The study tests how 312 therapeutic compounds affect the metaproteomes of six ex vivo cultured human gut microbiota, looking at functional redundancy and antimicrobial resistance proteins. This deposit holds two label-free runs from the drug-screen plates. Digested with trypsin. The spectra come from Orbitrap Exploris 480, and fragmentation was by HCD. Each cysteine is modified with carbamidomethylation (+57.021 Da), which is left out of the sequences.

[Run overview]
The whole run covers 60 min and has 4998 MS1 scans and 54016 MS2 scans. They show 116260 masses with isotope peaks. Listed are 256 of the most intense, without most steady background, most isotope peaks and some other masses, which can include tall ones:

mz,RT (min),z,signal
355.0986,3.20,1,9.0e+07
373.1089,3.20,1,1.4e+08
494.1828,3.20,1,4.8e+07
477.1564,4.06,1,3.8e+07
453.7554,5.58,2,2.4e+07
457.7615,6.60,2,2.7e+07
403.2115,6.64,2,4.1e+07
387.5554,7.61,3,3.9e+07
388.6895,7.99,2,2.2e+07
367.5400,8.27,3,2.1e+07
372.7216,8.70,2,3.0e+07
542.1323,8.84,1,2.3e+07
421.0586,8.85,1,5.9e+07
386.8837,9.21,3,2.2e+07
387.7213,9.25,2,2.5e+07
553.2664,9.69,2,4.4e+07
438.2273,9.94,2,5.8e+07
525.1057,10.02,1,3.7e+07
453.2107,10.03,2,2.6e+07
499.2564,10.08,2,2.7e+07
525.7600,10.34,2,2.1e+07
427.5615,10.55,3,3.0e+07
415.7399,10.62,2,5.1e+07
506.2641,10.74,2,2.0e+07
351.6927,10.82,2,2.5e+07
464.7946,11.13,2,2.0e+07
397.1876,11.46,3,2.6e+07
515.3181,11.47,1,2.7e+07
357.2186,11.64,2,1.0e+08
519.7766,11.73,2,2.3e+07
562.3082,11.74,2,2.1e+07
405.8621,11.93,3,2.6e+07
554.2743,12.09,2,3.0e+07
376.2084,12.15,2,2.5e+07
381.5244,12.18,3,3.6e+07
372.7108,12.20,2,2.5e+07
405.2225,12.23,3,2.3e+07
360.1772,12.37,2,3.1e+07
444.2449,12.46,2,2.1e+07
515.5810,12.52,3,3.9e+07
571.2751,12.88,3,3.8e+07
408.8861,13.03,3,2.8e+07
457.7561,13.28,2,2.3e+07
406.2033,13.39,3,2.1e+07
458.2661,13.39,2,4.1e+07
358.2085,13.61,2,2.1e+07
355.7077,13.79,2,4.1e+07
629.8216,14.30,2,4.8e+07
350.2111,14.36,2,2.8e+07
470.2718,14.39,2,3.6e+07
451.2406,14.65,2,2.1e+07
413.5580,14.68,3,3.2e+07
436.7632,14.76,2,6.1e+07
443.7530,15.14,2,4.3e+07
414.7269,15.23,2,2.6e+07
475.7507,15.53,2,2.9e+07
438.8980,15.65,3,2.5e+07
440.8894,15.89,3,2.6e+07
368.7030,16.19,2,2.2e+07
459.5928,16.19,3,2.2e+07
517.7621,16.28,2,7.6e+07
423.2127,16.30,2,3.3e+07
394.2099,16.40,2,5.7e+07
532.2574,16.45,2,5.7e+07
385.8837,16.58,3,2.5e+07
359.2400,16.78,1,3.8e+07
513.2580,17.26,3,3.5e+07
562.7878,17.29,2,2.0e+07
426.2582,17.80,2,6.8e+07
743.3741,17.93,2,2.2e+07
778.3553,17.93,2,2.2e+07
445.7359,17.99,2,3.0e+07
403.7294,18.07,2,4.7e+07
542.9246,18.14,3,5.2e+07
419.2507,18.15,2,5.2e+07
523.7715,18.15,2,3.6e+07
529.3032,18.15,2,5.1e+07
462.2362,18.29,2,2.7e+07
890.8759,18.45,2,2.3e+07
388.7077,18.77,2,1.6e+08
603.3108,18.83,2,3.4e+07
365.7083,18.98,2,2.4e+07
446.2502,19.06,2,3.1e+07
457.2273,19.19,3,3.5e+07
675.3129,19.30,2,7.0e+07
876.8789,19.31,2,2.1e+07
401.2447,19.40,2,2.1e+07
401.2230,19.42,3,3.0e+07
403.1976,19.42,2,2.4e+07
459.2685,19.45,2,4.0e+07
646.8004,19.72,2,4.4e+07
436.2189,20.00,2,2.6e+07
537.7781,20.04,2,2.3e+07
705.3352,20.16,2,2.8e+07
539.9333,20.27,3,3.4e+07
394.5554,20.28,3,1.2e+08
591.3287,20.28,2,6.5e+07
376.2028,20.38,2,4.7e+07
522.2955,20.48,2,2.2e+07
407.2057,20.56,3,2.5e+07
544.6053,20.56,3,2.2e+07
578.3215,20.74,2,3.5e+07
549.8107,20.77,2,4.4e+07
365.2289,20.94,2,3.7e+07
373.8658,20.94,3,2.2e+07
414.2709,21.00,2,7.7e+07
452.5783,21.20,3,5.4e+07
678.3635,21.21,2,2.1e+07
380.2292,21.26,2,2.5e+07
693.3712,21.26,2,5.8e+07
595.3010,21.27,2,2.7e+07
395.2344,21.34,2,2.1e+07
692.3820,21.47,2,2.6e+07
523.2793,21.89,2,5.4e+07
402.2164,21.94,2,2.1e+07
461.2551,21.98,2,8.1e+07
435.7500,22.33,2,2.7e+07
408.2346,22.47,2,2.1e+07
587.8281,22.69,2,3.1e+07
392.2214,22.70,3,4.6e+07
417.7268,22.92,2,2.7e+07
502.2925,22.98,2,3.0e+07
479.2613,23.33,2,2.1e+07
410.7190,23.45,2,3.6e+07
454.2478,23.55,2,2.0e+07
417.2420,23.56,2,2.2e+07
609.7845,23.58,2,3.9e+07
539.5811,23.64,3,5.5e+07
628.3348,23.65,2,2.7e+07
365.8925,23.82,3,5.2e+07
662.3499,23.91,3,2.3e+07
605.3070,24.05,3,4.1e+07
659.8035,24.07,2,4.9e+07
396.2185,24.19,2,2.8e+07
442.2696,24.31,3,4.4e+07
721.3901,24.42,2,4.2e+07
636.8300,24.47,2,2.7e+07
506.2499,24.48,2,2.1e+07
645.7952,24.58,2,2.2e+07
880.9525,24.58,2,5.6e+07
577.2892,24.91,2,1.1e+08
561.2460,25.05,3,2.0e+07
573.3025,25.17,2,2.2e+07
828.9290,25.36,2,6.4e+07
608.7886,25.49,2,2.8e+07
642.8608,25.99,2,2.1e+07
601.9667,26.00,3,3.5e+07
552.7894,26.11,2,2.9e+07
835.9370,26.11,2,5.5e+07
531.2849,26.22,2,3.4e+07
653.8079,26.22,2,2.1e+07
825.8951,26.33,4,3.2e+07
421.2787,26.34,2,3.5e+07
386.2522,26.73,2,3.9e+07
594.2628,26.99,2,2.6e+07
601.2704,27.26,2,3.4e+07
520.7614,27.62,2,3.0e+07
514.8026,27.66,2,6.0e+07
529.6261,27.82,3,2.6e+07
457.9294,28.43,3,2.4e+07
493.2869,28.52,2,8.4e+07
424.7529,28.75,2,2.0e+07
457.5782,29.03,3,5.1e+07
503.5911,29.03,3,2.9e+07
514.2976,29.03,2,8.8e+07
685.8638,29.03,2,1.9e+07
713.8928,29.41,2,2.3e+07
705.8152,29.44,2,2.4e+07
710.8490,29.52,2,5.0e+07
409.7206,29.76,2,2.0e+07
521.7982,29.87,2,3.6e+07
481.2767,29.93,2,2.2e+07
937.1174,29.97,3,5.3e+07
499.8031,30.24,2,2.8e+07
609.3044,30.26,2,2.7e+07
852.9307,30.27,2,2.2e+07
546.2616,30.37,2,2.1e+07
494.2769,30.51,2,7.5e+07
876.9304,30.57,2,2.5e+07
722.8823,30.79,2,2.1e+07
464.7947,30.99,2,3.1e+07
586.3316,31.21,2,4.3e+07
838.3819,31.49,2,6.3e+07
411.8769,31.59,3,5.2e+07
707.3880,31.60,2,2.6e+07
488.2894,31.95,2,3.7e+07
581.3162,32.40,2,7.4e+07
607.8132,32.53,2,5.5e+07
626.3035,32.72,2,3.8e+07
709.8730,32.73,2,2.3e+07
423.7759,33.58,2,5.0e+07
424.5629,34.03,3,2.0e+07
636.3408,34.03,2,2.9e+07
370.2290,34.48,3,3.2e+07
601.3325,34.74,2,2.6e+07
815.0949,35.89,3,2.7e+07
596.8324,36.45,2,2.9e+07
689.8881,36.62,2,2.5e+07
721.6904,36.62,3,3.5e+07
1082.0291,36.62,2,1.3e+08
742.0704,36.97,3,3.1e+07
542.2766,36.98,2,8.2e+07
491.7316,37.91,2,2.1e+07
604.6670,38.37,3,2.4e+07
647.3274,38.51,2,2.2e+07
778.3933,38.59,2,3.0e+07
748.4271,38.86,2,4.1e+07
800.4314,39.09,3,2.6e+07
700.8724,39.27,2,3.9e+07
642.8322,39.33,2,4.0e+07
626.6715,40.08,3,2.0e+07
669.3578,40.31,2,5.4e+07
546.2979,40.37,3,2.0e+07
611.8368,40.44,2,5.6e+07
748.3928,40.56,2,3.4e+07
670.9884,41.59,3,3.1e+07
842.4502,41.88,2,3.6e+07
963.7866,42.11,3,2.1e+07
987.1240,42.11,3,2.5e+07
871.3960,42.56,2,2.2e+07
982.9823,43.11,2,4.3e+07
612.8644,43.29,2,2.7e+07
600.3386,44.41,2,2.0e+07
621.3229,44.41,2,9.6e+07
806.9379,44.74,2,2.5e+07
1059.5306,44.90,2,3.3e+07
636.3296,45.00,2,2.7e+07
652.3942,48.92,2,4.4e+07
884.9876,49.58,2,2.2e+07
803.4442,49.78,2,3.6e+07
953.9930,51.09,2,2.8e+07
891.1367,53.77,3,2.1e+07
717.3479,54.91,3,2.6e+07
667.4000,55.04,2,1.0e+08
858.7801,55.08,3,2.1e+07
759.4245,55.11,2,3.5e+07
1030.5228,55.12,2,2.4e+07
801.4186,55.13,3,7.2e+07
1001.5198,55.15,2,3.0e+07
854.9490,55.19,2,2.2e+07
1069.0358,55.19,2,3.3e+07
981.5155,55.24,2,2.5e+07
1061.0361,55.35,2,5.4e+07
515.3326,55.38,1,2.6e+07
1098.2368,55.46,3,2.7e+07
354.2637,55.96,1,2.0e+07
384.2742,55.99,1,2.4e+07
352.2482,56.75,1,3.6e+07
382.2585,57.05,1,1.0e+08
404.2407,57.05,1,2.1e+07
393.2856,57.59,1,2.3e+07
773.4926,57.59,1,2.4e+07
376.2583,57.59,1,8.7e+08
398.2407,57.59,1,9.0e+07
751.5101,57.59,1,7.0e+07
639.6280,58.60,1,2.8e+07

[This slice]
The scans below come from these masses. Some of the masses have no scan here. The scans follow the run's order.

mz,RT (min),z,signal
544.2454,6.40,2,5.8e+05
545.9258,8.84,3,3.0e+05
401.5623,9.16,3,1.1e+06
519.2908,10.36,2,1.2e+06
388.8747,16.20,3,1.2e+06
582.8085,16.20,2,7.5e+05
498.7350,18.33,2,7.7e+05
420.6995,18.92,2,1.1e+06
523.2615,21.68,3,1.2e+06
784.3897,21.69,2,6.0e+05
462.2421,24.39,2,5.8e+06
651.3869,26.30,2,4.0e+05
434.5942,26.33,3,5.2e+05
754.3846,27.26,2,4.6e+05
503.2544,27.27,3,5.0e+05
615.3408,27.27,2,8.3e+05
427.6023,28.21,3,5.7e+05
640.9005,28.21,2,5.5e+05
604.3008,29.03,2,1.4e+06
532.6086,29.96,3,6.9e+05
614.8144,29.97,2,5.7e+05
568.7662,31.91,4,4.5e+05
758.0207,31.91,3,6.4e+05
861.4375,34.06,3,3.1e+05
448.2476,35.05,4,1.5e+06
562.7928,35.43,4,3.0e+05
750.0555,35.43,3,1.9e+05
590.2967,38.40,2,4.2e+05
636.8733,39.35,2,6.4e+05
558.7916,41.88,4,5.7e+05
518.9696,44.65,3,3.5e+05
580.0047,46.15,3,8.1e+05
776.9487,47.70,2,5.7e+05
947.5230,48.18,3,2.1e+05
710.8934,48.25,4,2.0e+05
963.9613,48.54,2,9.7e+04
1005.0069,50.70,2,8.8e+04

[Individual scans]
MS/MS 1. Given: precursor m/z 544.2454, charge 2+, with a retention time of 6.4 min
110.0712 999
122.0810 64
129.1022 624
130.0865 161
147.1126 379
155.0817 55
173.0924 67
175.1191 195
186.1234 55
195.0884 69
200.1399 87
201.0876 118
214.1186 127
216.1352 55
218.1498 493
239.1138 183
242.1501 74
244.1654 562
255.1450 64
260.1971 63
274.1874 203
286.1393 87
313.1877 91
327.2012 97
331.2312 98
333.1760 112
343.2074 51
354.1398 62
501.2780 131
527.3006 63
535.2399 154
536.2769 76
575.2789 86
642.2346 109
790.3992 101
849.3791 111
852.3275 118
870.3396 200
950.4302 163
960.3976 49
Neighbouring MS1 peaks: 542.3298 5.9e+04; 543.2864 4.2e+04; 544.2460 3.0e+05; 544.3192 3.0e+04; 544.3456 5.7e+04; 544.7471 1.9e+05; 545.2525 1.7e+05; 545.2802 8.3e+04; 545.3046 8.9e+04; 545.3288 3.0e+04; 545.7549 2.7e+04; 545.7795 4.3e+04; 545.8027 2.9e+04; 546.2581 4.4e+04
Ions assigned: 147.1126 y1; 218.1498 y2; 333.1760 y3; 849.3791 y7; 950.4302 y8; 239.1138 b2; 354.1398 b3; 642.2346 b5; 870.3396 b7; 129.1022 y1-H2O; 130.0865 y1-NH3; 200.1399 y2-H2O; 852.3275 b7-H2O; 535.2399 precursor-H2O 2+; 242.1501 internal QL; 110.0712 Imm-H
Proposed sequence: HTDCQLDAK
Confidence in the match: firm
Not ruled out: none

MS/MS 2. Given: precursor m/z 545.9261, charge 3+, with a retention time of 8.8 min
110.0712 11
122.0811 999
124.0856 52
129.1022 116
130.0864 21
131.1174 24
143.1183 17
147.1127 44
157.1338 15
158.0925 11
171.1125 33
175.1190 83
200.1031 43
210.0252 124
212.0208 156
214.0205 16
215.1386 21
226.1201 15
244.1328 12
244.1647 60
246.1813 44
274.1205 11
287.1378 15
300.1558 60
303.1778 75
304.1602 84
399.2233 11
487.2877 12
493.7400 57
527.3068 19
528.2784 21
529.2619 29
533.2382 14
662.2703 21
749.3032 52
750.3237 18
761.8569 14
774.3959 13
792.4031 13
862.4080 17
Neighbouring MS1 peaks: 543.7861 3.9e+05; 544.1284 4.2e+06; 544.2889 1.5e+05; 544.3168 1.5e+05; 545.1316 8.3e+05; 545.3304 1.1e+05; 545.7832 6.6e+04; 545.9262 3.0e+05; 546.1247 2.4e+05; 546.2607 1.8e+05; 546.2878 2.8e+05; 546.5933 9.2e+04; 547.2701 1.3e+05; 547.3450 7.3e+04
Ions assigned: 175.1190 y1; 303.1778 y2; 533.2382 y4; 662.2703 y5; 749.3032 y6; 761.8569 y12 2+; 274.1205 b2; 774.3959 b6; 158.0925 y1-NH3
Proposed sequence: LCKDKEISEDDQR
Confidence in the match: good
Not ruled out: none

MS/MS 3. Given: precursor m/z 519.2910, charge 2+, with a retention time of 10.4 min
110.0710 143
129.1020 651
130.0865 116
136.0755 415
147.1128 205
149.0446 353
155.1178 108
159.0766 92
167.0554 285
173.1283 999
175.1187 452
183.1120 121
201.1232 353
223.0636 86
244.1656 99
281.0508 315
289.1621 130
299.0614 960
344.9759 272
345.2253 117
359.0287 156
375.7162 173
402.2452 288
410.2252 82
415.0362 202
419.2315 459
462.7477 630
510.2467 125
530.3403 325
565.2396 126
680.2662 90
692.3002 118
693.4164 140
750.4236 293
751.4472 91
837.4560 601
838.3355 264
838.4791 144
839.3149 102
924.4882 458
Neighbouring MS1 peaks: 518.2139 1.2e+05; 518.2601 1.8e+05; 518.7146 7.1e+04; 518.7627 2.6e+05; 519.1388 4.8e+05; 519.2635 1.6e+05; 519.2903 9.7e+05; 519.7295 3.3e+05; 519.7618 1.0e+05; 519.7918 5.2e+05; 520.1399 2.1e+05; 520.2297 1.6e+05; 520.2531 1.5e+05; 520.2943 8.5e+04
Ions assigned: 175.1187 y1; 289.1621 y2; 402.2452 y3; 530.3403 y4; 750.4236 y6; 375.7162 y6 2+; 837.4560 y7; 419.2315 y7 2+; 924.4882 y8; 462.7477 y8 2+; 201.1232 b2; 410.2252 y7-H2O 2+; 183.1120 b2-H2O; 173.1283 a2; 136.0755 Imm-Y
Proposed sequence: LSSGYKINR
Confidence in the match: firm
Not ruled out: none

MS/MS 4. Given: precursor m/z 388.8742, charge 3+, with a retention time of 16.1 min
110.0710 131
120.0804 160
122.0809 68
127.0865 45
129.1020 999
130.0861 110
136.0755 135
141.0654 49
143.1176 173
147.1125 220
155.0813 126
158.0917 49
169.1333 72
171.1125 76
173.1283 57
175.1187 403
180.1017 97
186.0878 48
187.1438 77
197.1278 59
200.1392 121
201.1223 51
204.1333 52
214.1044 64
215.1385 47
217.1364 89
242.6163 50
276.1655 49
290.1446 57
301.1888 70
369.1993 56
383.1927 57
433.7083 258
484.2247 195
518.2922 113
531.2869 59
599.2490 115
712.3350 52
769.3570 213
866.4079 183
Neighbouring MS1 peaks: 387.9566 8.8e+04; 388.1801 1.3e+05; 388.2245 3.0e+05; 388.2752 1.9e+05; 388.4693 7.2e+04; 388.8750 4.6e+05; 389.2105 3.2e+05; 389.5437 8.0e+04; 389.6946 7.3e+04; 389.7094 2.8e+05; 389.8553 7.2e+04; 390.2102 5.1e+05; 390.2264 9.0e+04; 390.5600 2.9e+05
Ions assigned: 175.1187 y1; 290.1446 y2; 214.1044 y3 2+; 484.2247 y4; 242.6163 y4 2+; 599.2490 y5; 712.3350 y6; 769.3570 y7; 866.4079 y8; 433.7083 y8 2+; 171.1125 b2; 158.0917 y1-NH3; 143.1176 a2; 127.0865 internal PG-CO; 155.0813 internal PG; 200.1392 internal AK; 383.1927 internal PGLD; 110.0710 Imm-H
Proposed sequence: VAKPGLDGHDR
Confidence in the match: firm
Not ruled out: none

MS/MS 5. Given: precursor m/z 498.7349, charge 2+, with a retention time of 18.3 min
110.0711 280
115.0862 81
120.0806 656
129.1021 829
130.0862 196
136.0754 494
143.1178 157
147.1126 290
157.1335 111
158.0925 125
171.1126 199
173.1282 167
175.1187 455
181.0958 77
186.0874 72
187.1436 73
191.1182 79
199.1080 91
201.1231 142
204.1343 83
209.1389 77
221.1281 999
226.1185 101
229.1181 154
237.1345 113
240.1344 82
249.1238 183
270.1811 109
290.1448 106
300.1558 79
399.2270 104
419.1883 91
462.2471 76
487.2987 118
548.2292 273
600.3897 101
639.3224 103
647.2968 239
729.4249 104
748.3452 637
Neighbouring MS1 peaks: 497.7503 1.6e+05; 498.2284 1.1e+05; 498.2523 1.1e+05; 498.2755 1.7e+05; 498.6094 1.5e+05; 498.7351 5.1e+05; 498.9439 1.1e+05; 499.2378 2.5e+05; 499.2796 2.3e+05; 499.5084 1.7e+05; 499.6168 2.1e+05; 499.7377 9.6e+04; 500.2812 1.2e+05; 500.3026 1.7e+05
Ions assigned: 175.1187 y1; 290.1448 y2; 419.1883 y3; 548.2292 y4; 647.2968 y5; 748.3452 y6; 249.1238 b2; 158.0925 y1-NH3; 221.1281 a2; 173.1282 internal TV-CO; 201.1231 internal TV; 229.1181 internal VE; 120.0806 Imm-F
Proposed sequence: TFTVEEDR
Confidence in the match: firm
Not ruled out: none

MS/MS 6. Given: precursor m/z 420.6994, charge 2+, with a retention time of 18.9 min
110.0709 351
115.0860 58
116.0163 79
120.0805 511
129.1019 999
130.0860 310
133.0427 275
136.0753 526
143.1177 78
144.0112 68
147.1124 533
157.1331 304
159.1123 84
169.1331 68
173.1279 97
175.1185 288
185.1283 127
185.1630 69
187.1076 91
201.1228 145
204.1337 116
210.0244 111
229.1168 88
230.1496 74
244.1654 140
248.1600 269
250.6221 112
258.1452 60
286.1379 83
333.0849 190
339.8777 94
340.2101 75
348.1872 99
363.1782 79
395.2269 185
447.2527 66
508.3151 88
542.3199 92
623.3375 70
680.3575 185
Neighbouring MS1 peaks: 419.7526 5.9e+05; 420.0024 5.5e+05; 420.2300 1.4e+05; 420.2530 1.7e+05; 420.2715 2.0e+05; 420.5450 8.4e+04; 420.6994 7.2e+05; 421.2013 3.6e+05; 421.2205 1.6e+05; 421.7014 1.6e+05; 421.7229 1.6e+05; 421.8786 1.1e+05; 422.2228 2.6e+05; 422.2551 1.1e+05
Ions assigned: 147.1124 y1; 248.1600 y2; 395.2269 y3; 508.3151 y4; 623.3375 y5; 680.3575 y6; 333.0849 b3; 129.1019 y1-H2O; 130.0860 y1-NH3; 230.1496 y2-H2O; 133.0427 a1; 286.1379 internal GDI; 120.0805 Imm-F
Proposed sequence: CGDIFTK
Confidence in the match: firm
Not ruled out: none

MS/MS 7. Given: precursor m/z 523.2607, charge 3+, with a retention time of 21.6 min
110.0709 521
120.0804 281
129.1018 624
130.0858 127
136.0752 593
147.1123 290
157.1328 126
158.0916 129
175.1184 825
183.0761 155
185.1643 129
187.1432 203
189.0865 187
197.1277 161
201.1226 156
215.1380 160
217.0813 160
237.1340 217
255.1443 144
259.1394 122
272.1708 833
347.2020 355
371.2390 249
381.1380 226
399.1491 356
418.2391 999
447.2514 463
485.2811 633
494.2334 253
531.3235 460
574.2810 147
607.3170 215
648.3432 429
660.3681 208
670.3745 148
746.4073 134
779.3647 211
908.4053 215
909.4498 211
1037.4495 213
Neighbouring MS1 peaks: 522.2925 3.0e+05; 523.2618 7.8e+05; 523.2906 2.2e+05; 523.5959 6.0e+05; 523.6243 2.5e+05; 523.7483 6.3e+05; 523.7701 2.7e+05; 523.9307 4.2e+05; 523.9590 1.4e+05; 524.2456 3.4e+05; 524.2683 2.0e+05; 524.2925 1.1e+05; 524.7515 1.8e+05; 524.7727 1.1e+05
Ions assigned: 175.1184 y1; 347.2020 y3; 418.2391 y4; 531.3235 y5; 660.3681 y6; 237.1340 b2; 494.2334 b5; 607.3170 b6; 779.3647 b8; 908.4053 b9; 1037.4495 b10; 158.0916 y1-NH3; 259.1394 y2-NH3; 110.0709 Imm-H
Proposed sequence: VHGEALGDEEIAATR
Confidence in the match: firm
Not ruled out: none

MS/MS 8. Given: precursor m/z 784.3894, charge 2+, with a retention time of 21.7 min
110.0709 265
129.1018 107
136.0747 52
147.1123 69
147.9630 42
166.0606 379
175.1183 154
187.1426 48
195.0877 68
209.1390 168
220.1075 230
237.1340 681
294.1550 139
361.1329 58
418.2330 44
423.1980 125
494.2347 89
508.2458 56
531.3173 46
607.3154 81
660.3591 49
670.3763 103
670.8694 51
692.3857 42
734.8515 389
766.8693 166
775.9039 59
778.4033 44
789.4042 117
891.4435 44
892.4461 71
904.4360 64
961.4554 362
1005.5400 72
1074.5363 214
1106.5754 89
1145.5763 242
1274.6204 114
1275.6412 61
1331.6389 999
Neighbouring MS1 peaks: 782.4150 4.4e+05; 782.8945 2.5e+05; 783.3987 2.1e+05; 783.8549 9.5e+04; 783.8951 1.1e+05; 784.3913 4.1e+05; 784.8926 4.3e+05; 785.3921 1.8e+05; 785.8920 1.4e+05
Same neutral mass as scan 7, in a different charge state and at about the same time. The peaks in common include scan 7's b2, b5, b6, y1, y4, y5 and y6.
Ions assigned: 175.1183 y1; 418.2330 y4; 531.3173 y5; 660.3591 y6; 789.4042 y7; 904.4360 y8; 961.4554 y9; 1074.5363 y10; 1145.5763 y11; 1274.6204 y12; 1331.6389 y13; 734.8515 y14 2+; 237.1340 b2; 294.1550 b3; 423.1980 b4; 494.2347 b5; 607.3154 b6; 209.1390 a2; 195.0877 internal HG; 110.0709 Imm-H
Proposed sequence: VHGEALGDEEIAATR
Confidence in the match: firm
Not ruled out: none

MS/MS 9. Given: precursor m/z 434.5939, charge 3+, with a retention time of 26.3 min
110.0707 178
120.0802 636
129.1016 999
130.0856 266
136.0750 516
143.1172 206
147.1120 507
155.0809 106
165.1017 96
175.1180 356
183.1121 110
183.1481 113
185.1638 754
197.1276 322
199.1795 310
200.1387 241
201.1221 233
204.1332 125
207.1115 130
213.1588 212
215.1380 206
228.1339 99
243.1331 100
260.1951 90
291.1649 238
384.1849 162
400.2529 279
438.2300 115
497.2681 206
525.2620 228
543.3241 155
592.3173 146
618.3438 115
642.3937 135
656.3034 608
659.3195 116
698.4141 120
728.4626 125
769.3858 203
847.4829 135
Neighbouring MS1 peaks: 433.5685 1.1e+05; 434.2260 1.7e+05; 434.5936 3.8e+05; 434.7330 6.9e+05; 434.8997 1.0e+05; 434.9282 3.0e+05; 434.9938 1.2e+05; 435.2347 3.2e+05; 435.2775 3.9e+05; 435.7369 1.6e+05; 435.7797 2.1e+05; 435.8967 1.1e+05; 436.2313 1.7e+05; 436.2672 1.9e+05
Ions assigned: 147.1120 y1; 618.3438 y6; 847.4829 y8; 129.1016 y1-H2O; 130.0856 y1-NH3; 200.1387 y2-H2O; 201.1221 y2-NH3; 199.1795 a2
Proposed sequence: LLEVTKLDATAK
Confidence in the match: good
Not ruled out: none

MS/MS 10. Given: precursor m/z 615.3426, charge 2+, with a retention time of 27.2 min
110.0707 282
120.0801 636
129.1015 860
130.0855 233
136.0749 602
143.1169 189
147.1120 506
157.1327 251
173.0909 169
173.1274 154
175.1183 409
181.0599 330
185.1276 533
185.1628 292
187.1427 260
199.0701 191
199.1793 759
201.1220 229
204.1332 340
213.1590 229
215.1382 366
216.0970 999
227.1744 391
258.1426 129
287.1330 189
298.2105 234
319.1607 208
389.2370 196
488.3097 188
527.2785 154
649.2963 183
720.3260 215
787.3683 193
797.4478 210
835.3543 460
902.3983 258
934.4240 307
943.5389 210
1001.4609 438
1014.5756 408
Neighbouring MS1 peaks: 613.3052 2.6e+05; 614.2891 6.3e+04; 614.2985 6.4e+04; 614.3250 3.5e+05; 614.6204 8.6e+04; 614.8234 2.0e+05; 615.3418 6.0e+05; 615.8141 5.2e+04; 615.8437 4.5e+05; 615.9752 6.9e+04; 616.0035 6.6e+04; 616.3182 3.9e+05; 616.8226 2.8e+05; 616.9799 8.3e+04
Ions assigned: 147.1120 y1; 389.2370 y3; 488.3097 y4; 943.5389 y9; 1014.5756 y10; 216.0970 b2; 287.1330 b3; 129.1015 y1-H2O; 130.0855 y1-NH3; 258.1426 y2-H2O; 199.0701 b2-NH3
Proposed sequence: SQAGADVIVLEK
Confidence in the match: good
Not ruled out: none

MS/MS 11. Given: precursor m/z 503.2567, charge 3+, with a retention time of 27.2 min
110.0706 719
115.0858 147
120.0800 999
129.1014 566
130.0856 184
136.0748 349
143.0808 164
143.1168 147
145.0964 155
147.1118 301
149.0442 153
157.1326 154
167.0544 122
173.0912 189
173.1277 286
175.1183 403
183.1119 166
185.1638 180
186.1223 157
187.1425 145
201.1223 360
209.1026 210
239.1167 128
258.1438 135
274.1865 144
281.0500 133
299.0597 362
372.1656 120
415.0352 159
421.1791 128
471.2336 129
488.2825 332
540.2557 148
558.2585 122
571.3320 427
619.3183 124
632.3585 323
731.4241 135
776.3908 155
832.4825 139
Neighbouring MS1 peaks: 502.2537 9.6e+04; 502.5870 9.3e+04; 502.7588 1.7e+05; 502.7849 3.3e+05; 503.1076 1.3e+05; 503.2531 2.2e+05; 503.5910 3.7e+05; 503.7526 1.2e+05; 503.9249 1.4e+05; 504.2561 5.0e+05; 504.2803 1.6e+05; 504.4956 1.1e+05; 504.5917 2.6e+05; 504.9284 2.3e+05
Ions assigned: 147.1118 y1; 488.2825 y5; 209.1026 b2; 372.1656 b3; 471.2336 b4; 558.2585 b5; 129.1014 y1-H2O; 130.0856 y1-NH3; 258.1438 y2-NH3; 540.2557 b5-H2O; 110.0706 Imm-H; 120.0800 Imm-F; 136.0748 Imm-Y
Proposed sequence: HAYVSFDTVAAAQK
Confidence in the match: good
Not ruled out: none

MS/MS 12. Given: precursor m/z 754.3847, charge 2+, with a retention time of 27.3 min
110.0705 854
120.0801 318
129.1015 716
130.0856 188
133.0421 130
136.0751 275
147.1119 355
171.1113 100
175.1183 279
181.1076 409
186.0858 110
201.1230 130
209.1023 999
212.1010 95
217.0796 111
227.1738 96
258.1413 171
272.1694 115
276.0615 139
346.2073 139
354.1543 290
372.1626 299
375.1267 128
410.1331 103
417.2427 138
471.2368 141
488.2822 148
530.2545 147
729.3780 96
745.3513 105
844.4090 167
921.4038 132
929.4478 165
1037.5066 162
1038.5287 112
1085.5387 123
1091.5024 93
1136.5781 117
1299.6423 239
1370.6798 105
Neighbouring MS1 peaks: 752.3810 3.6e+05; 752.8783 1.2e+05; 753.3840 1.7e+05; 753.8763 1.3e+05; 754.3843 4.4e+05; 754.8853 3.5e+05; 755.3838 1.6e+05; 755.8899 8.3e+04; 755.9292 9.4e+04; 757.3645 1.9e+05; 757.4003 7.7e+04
Same neutral mass as scan 11, at another charge and at about the same time. The peaks in common include that scan's b2, b3, b4, y1 and y5.
Ions assigned: 147.1119 y1; 346.2073 y3; 417.2427 y4; 488.2822 y5; 1037.5066 y10; 1136.5781 y11; 1299.6423 y12; 1370.6798 y13; 209.1023 b2; 372.1626 b3; 471.2368 b4; 921.4038 b8; 1091.5024 b10; 129.1015 y1-H2O; 130.0856 y1-NH3; 258.1413 y2-NH3; 354.1543 b3-H2O; 181.1076 a2; 171.1113 internal VA; 201.1230 internal TV; 217.0796 internal DT; 110.0705 Imm-H; 120.0801 Imm-F; 136.0751 Imm-Y
Proposed sequence: HAYVSFDTVAAAQK
Confidence in the match: firm
Not ruled out: none

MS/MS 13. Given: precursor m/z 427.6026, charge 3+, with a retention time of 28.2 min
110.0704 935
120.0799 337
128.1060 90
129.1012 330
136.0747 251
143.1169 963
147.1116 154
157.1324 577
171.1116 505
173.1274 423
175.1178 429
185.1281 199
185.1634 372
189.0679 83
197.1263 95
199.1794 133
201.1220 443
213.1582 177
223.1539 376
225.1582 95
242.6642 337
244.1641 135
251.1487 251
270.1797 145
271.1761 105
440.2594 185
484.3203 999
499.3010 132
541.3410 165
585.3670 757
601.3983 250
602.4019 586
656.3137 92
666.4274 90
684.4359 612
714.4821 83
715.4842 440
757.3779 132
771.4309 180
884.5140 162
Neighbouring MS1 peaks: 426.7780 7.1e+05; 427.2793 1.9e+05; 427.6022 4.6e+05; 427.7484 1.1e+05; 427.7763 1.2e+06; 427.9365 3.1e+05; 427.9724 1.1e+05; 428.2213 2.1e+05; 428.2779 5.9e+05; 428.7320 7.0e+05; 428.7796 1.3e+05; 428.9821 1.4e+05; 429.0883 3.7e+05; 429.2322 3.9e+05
Ions assigned: 147.1116 y1; 244.1641 y2; 771.4309 y7; 884.5140 y8; 499.3010 y9 2+; 185.1281 b2; 129.1012 y1-H2O; 157.1324 a2
Proposed sequence: ALVIIDKVANPK
Confidence in the match: good
Not ruled out: none

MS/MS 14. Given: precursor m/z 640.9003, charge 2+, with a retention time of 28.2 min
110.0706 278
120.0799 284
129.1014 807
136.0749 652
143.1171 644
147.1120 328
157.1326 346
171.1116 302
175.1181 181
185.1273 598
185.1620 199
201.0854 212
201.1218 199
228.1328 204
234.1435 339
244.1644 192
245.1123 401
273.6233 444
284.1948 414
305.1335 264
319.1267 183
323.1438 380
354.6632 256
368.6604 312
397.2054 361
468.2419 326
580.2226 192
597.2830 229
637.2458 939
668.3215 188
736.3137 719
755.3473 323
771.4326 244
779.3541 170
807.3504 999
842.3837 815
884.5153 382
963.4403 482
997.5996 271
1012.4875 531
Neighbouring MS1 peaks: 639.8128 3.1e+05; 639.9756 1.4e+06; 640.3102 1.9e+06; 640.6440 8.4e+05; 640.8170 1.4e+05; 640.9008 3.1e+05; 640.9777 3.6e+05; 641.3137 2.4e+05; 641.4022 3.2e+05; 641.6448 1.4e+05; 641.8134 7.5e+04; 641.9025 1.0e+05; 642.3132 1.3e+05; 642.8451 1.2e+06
The same neutral mass as scan 13, in a different charge state and at about the same time. Shared peaks include that scan's b2, y1, y2, y7 and y8.
Ions assigned: 147.1120 y1; 244.1644 y2; 771.4326 y7; 884.5153 y8; 997.5996 y9; 185.1273 b2; 284.1948 b3; 129.1014 y1-H2O; 157.1326 a2
Proposed sequence: ALVIIDKVANPK
Confidence in the match: firm
Not ruled out: none
Probable second peptide in the scan: HANPCGVAVGISSAEAYSK (3+), giving 234.1435 y2; 323.1438 b3; 397.2054 y3; 468.2419 y4; 580.2226 b5; 597.2830 y5; 637.2458 b6; 668.3215 y6; 736.3137 b7; 807.3504 b8; 842.3837 y8; 963.4403 b10; 1012.4875 y10

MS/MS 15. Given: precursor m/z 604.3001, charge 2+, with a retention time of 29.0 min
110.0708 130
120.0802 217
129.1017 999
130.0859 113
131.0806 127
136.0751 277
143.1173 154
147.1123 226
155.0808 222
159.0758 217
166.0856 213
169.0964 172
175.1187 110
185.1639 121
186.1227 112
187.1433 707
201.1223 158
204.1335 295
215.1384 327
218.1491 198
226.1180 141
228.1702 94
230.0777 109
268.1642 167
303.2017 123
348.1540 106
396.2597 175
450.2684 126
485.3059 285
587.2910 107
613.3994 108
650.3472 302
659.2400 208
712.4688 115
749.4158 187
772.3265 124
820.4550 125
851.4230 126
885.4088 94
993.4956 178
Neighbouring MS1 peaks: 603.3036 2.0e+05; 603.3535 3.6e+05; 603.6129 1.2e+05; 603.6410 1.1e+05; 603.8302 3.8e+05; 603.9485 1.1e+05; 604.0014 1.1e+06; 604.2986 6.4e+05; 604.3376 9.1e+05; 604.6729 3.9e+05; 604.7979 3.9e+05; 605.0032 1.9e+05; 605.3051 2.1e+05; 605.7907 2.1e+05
Ions assigned: 147.1123 y1; 204.1335 y2; 303.2017 y3; 450.2684 y4; 650.3472 y6; 749.4158 y7; 820.4550 y8; 159.0758 b2; 129.1017 y1-H2O; 130.0859 y1-NH3; 186.1227 y2-H2O; 131.0806 a2; 348.1540 internal AEF; 120.0802 Imm-F
Proposed sequence: TGNDAVAEFVGK
Confidence in the match: firm
Not ruled out: none

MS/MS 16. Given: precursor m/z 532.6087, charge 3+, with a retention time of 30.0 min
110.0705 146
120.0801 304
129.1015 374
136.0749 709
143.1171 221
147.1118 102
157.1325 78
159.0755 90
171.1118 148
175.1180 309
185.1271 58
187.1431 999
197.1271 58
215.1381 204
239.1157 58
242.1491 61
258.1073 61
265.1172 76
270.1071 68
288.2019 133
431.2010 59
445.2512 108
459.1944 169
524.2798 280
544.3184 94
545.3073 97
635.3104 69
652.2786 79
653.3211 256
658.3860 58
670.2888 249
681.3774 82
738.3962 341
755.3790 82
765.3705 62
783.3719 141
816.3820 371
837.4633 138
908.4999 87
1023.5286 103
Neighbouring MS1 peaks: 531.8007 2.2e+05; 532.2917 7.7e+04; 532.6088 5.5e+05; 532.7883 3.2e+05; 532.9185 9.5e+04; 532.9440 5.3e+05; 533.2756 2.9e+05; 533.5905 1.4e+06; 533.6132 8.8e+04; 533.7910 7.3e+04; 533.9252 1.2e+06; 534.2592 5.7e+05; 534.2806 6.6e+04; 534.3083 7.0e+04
Ions assigned: 175.1180 y1; 445.2512 y5; 544.3184 y6; 681.3774 y7; 738.3962 y8; 837.4633 y9; 908.4999 y10; 1023.5286 y11; 215.1381 b2; 197.1271 b2-H2O; 187.1431 a2; 242.1491 internal VAA; 258.1073 internal AAD; 110.0705 Imm-H
Proposed sequence: TIESAADAVGHVAAGAR
Confidence in the match: firm
Not ruled out: none
Probable second peptide in the scan: HTGYPGGIYETTFR (3+), giving 459.1944 b4; 524.2798 y4; 653.3211 y5; 670.2888 b7; 783.3719 b8; 816.3820 y6

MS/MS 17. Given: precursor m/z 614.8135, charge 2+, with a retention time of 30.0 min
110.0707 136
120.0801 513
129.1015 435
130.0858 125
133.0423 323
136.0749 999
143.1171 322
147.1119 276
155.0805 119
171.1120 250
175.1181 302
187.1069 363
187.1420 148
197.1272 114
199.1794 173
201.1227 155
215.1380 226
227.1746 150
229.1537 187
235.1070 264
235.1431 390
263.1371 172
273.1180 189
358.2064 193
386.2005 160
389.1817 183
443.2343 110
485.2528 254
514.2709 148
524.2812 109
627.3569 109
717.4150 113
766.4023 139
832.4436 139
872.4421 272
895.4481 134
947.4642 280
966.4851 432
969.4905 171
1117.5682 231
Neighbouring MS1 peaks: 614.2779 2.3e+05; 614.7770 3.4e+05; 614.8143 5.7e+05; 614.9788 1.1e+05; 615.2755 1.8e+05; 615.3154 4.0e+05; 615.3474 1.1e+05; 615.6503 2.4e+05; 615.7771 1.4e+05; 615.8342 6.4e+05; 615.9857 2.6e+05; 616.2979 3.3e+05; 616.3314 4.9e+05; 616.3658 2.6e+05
Ions assigned: 175.1181 y1; 524.2812 y4; 766.4023 y6; 895.4481 y7; 966.4851 y8; 263.1371 b2; 235.1431 a2; 136.0749 Imm-Y
Proposed sequence: VYAEELSYVR
Confidence in the match: firm
Not ruled out: none

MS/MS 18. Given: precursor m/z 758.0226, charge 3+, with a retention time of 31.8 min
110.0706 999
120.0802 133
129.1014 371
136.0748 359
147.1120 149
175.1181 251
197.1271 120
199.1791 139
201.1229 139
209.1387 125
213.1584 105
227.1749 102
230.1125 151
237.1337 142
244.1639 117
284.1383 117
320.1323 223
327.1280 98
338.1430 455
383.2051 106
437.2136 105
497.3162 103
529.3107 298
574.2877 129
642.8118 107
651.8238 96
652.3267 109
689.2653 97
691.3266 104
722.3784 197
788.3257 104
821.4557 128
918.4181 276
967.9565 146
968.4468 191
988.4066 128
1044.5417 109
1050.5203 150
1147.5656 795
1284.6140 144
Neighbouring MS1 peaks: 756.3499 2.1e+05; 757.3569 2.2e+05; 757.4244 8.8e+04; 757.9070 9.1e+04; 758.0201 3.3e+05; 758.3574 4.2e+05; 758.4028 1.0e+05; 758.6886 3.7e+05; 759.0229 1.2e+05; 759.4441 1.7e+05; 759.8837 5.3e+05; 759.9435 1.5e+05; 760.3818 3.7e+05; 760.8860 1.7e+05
Ions assigned: 175.1181 y1; 722.3784 y6; 821.4557 y7; 1050.5203 y9; 1147.5656 y10; 574.2877 y10 2+; 1284.6140 y11; 642.8118 y11 2+; 918.4181 y15 2+; 967.9565 y16 2+; 691.3266 y17 3+; 338.1430 b3; 437.2136 b4; 988.4066 b8; 320.1323 b3-H2O; 209.1387 internal HV-CO; 237.1337 internal HV; 327.1280 internal PND; 110.0706 Imm-H; 120.0802 Imm-F; 136.0748 Imm-Y
Proposed sequence: EAHVYCEVHPNDVSAEFIR
Confidence in the match: good
Not ruled out: none

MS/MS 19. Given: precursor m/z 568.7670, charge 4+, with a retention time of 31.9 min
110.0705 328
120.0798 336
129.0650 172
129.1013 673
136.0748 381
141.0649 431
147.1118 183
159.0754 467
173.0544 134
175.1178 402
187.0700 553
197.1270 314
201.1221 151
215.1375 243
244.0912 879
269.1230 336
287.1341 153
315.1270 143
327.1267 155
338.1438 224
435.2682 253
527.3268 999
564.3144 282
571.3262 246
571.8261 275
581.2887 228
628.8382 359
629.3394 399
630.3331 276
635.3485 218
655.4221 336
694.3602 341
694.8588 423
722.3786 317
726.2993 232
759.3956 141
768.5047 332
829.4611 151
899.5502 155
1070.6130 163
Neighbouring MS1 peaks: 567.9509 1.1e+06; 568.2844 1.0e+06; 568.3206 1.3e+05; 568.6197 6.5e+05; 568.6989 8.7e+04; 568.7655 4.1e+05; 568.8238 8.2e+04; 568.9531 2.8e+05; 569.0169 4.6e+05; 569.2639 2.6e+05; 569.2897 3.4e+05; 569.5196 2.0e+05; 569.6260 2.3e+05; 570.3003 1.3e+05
The same neutral mass as scan 18, in a different charge state and at about the same time. The peaks in common include scan 18's b3, y1 and y6.
Ions assigned: 175.1178 y1; 435.2682 y3; 564.3144 y4; 635.3485 y5; 722.3786 y6; 338.1438 b3; 726.2993 b12 2+; 327.1267 internal PND; 110.0705 Imm-H; 120.0798 Imm-F; 136.0748 Imm-Y
Proposed sequence: EAHVYCEVHPNDVSAEFIR
Confidence in the match: good
Not ruled out: none
Probable second peptide in the scan: ADGAMDAGNMLKPALAR (3+), giving 187.0700 b2; 244.0912 b3; 315.1270 b4; 527.3268 y5; 655.4221 y6; 768.5047 y7; 899.5502 y8; 1070.6130 y10

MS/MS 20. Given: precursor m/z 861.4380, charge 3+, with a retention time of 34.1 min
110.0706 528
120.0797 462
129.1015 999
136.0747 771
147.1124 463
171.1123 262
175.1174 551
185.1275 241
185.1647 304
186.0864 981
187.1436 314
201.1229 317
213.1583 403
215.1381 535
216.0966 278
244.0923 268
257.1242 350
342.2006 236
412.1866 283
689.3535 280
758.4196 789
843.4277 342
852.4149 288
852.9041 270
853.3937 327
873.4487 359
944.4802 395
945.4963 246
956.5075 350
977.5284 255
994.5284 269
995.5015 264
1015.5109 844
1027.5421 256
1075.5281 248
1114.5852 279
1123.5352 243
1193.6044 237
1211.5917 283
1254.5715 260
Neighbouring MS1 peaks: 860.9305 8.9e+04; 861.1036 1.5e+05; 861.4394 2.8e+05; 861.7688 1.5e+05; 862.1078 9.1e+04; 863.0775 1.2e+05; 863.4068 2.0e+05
Ions assigned: 147.1124 y1; 758.4196 y8; 873.4487 y9; 944.4802 y10; 1015.5109 y11; 1114.5852 y12; 186.0864 b2; 257.1242 b3; 994.5284 b10; 129.1015 y1-H2O; 201.1229 y2-NH3
Proposed sequence: GQAPVNKDLATNEEVAADPVAAAMAK with an M+1 precursor
Confidence in the match: good
Not ruled out: none

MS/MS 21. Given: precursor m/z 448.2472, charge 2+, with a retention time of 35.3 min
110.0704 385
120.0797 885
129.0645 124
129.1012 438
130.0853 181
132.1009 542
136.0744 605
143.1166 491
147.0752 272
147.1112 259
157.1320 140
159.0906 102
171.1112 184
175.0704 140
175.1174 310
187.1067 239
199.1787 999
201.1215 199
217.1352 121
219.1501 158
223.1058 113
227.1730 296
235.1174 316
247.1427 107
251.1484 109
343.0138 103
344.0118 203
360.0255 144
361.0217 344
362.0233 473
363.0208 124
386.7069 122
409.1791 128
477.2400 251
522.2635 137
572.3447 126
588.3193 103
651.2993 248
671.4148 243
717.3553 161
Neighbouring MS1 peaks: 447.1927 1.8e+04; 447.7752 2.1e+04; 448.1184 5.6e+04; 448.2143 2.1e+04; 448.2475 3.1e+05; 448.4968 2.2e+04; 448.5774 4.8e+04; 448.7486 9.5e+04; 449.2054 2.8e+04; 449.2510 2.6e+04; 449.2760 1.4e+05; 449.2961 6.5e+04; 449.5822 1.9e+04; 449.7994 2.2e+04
Ions assigned: 132.1009 y1; 175.0704 b2; 409.1791 b4; 522.2635 b5; 651.2993 b6; 227.1730 y2-H2O; 147.0752 a2; 110.0704 Imm-H
Proposed sequence: SSPHLELL
Confidence in the match: fair
Not ruled out: none

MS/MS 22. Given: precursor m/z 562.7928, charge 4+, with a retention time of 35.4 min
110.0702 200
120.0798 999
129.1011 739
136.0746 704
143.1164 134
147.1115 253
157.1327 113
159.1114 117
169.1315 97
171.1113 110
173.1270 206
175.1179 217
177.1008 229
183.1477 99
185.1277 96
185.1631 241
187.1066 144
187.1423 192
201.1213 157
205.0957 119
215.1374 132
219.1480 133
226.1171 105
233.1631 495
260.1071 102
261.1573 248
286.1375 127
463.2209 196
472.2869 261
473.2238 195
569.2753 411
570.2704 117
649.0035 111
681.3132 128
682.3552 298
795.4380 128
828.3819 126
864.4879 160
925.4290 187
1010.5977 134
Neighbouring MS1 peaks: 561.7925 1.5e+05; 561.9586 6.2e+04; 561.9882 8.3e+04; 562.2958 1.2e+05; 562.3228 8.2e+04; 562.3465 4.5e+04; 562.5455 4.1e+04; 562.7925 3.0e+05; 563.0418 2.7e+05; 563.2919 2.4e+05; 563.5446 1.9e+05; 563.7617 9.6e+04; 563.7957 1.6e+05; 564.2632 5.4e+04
Ions assigned: 175.1179 y1; 569.2753 y5; 682.3552 y6; 795.4380 y7; 261.1573 b2; 463.2209 y8-NH3 2+; 233.1631 a2; 143.1164 internal IG-CO; 159.1114 internal VS-CO; 171.1113 internal IG; 187.1066 internal VS; 110.0702 Imm-H; 120.0798 Imm-F; 136.0746 Imm-Y
Proposed sequence: LFVSPGDKLYEGM(ox)IIGEHAR
Confidence in the match: good
Not ruled out: none

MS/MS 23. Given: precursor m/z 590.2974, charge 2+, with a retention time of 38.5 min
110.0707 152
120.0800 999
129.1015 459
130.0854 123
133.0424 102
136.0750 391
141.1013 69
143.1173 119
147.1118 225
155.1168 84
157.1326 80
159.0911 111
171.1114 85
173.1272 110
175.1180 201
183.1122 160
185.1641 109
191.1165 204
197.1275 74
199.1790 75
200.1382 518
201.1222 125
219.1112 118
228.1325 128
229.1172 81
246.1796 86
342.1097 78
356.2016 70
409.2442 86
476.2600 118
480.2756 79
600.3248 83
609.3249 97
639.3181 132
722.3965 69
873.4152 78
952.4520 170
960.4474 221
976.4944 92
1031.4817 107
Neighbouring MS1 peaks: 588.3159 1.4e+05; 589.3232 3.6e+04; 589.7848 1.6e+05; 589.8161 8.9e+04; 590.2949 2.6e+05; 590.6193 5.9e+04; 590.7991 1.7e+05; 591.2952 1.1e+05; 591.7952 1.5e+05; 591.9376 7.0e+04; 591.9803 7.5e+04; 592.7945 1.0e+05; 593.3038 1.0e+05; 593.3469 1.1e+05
Ions assigned: 147.1118 y1; 246.1796 y2; 409.2442 y3; 480.2756 y4; 609.3249 y5; 722.3965 y6; 952.4520 y8; 228.1325 b2; 129.1015 y1-H2O; 130.0854 y1-NH3; 200.1382 a2; 136.0750 Imm-Y
Proposed sequence: NLDDLEAYVK
Confidence in the match: firm
Not ruled out: none
Probable second peptide in the scan: FASSFYGPFR (2+), giving 175.1180 y1; 219.1112 b2; 476.2600 y4; 639.3181 y5; 873.4152 y7; 960.4474 y8; 1031.4817 y9

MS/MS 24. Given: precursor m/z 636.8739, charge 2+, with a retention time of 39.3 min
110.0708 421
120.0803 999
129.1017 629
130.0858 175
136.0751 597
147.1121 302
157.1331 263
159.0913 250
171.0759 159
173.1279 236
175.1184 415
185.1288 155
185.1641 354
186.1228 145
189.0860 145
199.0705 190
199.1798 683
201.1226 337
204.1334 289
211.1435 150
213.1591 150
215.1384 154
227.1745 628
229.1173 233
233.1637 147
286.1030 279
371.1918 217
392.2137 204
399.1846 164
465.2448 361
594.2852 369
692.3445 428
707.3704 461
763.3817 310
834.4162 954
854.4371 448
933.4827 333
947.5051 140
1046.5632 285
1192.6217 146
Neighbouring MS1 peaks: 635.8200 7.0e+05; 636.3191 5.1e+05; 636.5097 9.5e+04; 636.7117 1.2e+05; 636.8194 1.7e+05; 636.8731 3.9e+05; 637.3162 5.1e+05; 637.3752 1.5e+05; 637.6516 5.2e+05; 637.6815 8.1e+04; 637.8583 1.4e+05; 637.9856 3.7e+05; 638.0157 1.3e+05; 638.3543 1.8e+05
Ions assigned: 147.1121 y1; 204.1334 y2; 392.2137 y4; 834.4162 y8; 933.4827 y9; 1046.5632 y10; 227.1745 b2; 129.1017 y1-H2O; 130.0858 y1-NH3; 186.1228 y2-H2O; 199.1798 a2
Proposed sequence: ILIVDDVISTGK
Confidence in the match: firm
Not ruled out: none

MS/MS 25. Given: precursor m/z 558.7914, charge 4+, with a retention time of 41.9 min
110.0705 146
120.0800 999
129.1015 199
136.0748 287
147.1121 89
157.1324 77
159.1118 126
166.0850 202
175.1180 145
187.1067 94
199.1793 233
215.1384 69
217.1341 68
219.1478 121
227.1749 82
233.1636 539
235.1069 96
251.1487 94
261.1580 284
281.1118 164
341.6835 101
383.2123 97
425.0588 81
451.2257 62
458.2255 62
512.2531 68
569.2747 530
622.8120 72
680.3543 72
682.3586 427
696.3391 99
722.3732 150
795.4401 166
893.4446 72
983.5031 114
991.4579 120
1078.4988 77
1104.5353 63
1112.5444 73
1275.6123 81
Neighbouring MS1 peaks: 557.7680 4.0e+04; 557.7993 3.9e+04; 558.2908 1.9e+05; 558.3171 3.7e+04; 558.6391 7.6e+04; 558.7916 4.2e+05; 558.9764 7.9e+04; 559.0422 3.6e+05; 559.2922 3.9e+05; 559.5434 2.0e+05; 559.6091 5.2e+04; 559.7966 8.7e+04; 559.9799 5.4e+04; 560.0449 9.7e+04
Relative to scan 22, this peptide measures about 16.01 Da lighter. The peaks in common include that scan's b2, y1, y5, y6 and y7.
Ions assigned: 175.1180 y1; 383.2123 y3; 512.2531 y4; 569.2747 y5; 682.3586 y6; 341.6835 y6 2+; 795.4401 y7; 983.5031 y9; 1112.5444 y10; 1275.6123 y11; 893.4446 y16 2+; 261.1580 b2; 233.1636 a2; 159.1118 internal VS-CO; 187.1067 internal VS; 199.1793 internal II-CO; 227.1749 internal II; 110.0705 Imm-H; 120.0800 Imm-F; 136.0748 Imm-Y
Proposed sequence: LFVSPGDKLYEGMIIGEHAR
Confidence in the match: firm
Not ruled out: none

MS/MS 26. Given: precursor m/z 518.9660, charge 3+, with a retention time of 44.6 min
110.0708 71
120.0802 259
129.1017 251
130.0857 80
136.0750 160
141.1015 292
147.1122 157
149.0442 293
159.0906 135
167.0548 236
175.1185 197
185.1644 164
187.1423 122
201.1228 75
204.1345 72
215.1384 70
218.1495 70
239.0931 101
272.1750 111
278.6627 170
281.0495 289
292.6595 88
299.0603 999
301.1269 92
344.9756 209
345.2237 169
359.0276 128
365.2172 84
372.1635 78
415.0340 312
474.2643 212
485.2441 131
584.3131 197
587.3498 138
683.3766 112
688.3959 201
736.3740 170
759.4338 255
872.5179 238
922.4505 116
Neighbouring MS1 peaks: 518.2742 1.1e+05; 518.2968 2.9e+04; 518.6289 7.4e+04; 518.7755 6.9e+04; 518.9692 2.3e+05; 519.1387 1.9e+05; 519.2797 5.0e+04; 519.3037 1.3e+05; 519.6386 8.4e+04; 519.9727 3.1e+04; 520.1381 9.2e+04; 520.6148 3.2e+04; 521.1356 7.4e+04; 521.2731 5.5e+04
Ions assigned: 175.1185 y1; 345.2237 y3; 474.2643 y4; 587.3498 y5; 688.3959 y6; 759.4338 y7; 872.5179 y8; 485.2441 b4; 584.3131 b5; 292.6595 b5 2+; 683.3766 b6
Proposed sequence: NKQNVVLATIEGLR
Confidence in the match: good
Not ruled out: none

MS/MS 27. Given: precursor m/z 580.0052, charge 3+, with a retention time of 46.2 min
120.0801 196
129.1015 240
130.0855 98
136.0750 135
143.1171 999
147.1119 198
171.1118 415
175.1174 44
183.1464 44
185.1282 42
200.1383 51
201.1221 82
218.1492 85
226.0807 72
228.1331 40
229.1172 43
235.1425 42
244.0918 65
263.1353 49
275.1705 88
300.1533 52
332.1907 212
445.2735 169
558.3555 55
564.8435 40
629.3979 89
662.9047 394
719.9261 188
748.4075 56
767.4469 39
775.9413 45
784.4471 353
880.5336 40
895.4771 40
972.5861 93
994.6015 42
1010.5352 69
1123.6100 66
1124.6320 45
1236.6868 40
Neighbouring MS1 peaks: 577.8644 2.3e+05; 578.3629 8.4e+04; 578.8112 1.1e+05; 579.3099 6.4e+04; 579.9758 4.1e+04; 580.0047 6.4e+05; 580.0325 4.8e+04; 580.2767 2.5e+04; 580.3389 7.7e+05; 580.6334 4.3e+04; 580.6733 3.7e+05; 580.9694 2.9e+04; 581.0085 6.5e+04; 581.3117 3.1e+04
Ions assigned: 147.1119 y1; 218.1492 y2; 275.1705 y3; 332.1907 y4; 445.2735 y5; 558.3555 y6; 629.3979 y7; 972.5861 y10; 564.8435 y11 2+; 662.9047 y13 2+; 719.9261 y14 2+; 784.4471 y15 2+; 171.1118 b2; 300.1533 b3; 1010.5352 b9; 129.1015 y1-H2O; 130.0855 y1-NH3; 200.1383 y2-H2O; 201.1221 y2-NH3; 748.4075 b7-H2O; 143.1171 a2; 185.1282 internal AI; 226.0807 internal EN-H2O; 228.1331 internal LGG; 229.1172 internal VE; 244.0918 internal EN; 120.0801 Imm-F
Proposed sequence: AVENPVRPFVAILGGAK
Confidence in the match: firm
Not ruled out: none

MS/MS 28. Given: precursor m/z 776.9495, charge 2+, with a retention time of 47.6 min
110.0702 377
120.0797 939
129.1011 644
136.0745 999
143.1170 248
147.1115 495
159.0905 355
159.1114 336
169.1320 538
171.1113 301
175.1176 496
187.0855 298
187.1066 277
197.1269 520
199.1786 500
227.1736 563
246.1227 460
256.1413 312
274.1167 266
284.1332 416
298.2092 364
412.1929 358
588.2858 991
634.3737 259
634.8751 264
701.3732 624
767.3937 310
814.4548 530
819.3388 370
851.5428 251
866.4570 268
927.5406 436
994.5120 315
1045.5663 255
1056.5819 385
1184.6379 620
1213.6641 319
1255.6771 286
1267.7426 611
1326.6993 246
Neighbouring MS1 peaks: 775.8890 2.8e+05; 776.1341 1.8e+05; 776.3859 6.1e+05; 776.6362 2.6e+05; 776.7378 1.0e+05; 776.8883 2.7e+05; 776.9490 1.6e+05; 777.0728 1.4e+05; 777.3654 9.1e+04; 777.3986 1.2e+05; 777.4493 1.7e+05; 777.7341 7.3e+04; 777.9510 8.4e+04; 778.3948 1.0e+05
Ions assigned: 175.1176 y1; 588.2858 y5; 701.3732 y6; 814.4548 y7; 927.5406 y8; 1056.5819 y9; 1184.6379 y11; 1255.6771 y12; 1326.6993 y13; 227.1736 b2; 298.2092 b3; 199.1786 a2
Proposed sequence: LLAAGAELLLPVCGR
Confidence in the match: firm
Not ruled out: none

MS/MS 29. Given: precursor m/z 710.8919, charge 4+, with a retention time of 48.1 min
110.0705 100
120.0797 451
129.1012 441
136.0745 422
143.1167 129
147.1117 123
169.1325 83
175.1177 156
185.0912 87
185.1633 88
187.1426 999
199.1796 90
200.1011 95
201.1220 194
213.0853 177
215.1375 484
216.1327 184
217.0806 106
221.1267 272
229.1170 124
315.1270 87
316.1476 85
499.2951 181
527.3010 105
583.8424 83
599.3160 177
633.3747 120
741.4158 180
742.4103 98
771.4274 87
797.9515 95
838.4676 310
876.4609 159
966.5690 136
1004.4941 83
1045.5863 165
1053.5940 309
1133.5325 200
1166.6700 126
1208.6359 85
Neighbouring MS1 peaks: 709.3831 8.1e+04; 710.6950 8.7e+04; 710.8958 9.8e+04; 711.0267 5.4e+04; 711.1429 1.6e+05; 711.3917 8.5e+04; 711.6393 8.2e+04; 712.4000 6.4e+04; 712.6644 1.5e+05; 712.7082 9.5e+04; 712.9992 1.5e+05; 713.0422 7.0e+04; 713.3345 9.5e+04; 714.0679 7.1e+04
Ions assigned: 175.1177 y1; 499.2951 y5; 838.4676 y8; 966.5690 y9; 1053.5940 y10; 527.3010 y10 2+; 1166.6700 y11; 583.8424 y11 2+; 633.3747 y12 2+; 741.4158 y14 2+; 797.9515 y15 2+; 771.4274 y21 3+; 215.1375 b2; 1004.4941 b9; 1133.5325 b10; 187.1426 a2; 185.0912 internal PS; 200.1011 internal AQ; 201.1220 internal LS; 213.0853 internal DP; 216.1327 internal SK; 217.0806 internal SE; 229.1170 internal EV; 315.1270 internal AQD; 316.1476 internal SEV; 136.0745 Imm-Y
Proposed sequence: TLAQDPSKYEILSEVISKEPLGPAVR
Confidence in the match: firm
Not ruled out: none

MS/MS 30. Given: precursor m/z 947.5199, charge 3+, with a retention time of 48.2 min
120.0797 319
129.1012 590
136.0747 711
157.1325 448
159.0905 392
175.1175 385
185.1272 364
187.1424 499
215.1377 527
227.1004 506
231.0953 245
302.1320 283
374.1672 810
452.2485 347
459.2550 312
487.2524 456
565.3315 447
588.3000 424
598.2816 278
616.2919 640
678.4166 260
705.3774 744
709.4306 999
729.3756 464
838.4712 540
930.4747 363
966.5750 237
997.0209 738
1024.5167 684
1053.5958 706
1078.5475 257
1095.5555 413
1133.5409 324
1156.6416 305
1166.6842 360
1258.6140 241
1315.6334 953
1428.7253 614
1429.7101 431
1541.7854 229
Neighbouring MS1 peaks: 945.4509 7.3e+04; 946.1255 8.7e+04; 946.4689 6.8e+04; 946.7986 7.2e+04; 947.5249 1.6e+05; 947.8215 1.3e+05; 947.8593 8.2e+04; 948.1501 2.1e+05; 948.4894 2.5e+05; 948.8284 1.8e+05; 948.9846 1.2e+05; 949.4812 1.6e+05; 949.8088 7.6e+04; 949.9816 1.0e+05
The same neutral mass as scan 29, at another charge and at about the same time. The peaks in common include that scan's b2, b10, y1, y8, y9, y10 and y11.
Ions assigned: 175.1175 y1; 709.4306 y7; 838.4712 y8; 966.5750 y9; 1053.5958 y10; 1166.6842 y11; 1156.6416 y21 2+; 215.1377 b2; 1133.5409 b10; 1428.7253 b13-H2O; 1429.7101 b13-NH3; 187.1424 a2; 136.0747 Imm-Y
Proposed sequence: TLAQDPSKYEILSEVISKEPLGPAVR
Confidence in the match: good
Not ruled out: none
Probable second peptide in the scan: AITEAEAYPGPSLIIGYAPCELHGIAK (3+), giving 185.1272 b2; 1024.5167 y9; 1095.5555 y10; 1258.6140 y11; 1315.6334 y12

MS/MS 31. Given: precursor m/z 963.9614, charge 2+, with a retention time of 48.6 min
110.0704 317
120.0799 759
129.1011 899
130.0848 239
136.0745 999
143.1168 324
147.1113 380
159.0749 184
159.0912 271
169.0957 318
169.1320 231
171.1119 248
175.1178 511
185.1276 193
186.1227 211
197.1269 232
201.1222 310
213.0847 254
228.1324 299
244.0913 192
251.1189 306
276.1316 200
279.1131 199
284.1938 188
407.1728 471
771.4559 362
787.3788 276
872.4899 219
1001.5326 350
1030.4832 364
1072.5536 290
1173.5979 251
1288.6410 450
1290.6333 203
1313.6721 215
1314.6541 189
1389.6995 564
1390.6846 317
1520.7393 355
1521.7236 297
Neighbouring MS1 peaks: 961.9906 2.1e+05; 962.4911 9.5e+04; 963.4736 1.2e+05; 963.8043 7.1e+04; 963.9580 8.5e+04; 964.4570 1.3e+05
Ions assigned: 175.1178 y1; 771.4559 y6; 872.4899 y7; 1001.5326 y8; 1072.5536 y9; 1173.5979 y10; 1288.6410 y11; 1389.6995 y12; 1520.7393 y13; 279.1131 b2; 407.1728 b3; 251.1189 a2; 120.0799 Imm-F; 159.0912 Imm-W
Proposed sequence: MFQMTDTAETPWTVIR
Confidence in the match: firm
Not ruled out: none

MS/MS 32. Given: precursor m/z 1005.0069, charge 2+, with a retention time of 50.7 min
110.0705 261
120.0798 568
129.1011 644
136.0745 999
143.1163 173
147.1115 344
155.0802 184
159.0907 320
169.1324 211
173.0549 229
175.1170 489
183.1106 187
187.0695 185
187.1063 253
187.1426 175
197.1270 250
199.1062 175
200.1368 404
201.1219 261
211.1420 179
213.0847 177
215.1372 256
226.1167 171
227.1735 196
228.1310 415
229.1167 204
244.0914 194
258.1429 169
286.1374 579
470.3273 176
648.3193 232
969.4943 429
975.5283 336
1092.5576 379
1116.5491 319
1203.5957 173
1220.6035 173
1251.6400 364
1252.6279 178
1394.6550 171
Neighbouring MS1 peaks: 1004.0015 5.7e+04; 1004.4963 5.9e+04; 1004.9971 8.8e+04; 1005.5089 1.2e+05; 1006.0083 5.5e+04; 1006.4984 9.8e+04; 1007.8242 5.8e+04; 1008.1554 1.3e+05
Ions assigned: 147.1115 y1; 648.3193 y7; 975.5283 y10; 1251.6400 y12; 228.1310 b2; 129.1011 y1-H2O; 187.1063 y2-NH3; 200.1368 a2; 120.0798 Imm-F; 159.0907 Imm-W
Proposed sequence: NLTDWQFETILAANSTGK
Confidence in the match: good
Not ruled out: none

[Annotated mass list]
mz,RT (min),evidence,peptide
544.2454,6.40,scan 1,HTDCQLDAK
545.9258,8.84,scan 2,LCKDKEISEDDQR
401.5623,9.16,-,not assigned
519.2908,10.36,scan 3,LSSGYKINR
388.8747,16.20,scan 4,VAKPGLDGHDR
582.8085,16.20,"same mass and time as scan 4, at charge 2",VAKPGLDGHDR
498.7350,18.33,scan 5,TFTVEEDR
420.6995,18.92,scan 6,CGDIFTK
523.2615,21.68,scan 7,VHGEALGDEEIAATR
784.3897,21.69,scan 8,VHGEALGDEEIAATR
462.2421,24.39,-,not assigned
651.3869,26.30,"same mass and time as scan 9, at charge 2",LLEVTKLDATAK
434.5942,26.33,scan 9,LLEVTKLDATAK
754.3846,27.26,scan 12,HAYVSFDTVAAAQK
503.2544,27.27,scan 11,HAYVSFDTVAAAQK
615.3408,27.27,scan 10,SQAGADVIVLEK
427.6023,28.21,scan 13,ALVIIDKVANPK
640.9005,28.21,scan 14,ALVIIDKVANPK
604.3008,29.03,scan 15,TGNDAVAEFVGK
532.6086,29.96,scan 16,TIESAADAVGHVAAGAR
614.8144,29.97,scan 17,VYAEELSYVR
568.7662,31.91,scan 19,EAHVYCEVHPNDVSAEFIR
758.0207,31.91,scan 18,EAHVYCEVHPNDVSAEFIR
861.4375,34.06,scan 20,GQAPVNKDLATNEEVAADPVAAAMAK with an M+1 precursor
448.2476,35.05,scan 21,SSPHLELL (uncertain)
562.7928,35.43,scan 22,LFVSPGDKLYEGM(ox)IIGEHAR
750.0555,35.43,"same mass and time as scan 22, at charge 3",LFVSPGDKLYEGM(ox)IIGEHAR
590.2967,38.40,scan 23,NLDDLEAYVK
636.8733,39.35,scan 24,ILIVDDVISTGK
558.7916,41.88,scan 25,LFVSPGDKLYEGMIIGEHAR
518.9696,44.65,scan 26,NKQNVVLATIEGLR
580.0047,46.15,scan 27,AVENPVRPFVAILGGAK
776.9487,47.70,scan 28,LLAAGAELLLPVCGR
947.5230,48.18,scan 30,TLAQDPSKYEILSEVISKEPLGPAVR
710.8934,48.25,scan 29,TLAQDPSKYEILSEVISKEPLGPAVR
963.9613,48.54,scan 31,MFQMTDTAETPWTVIR
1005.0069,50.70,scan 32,NLTDWQFETILAANSTGK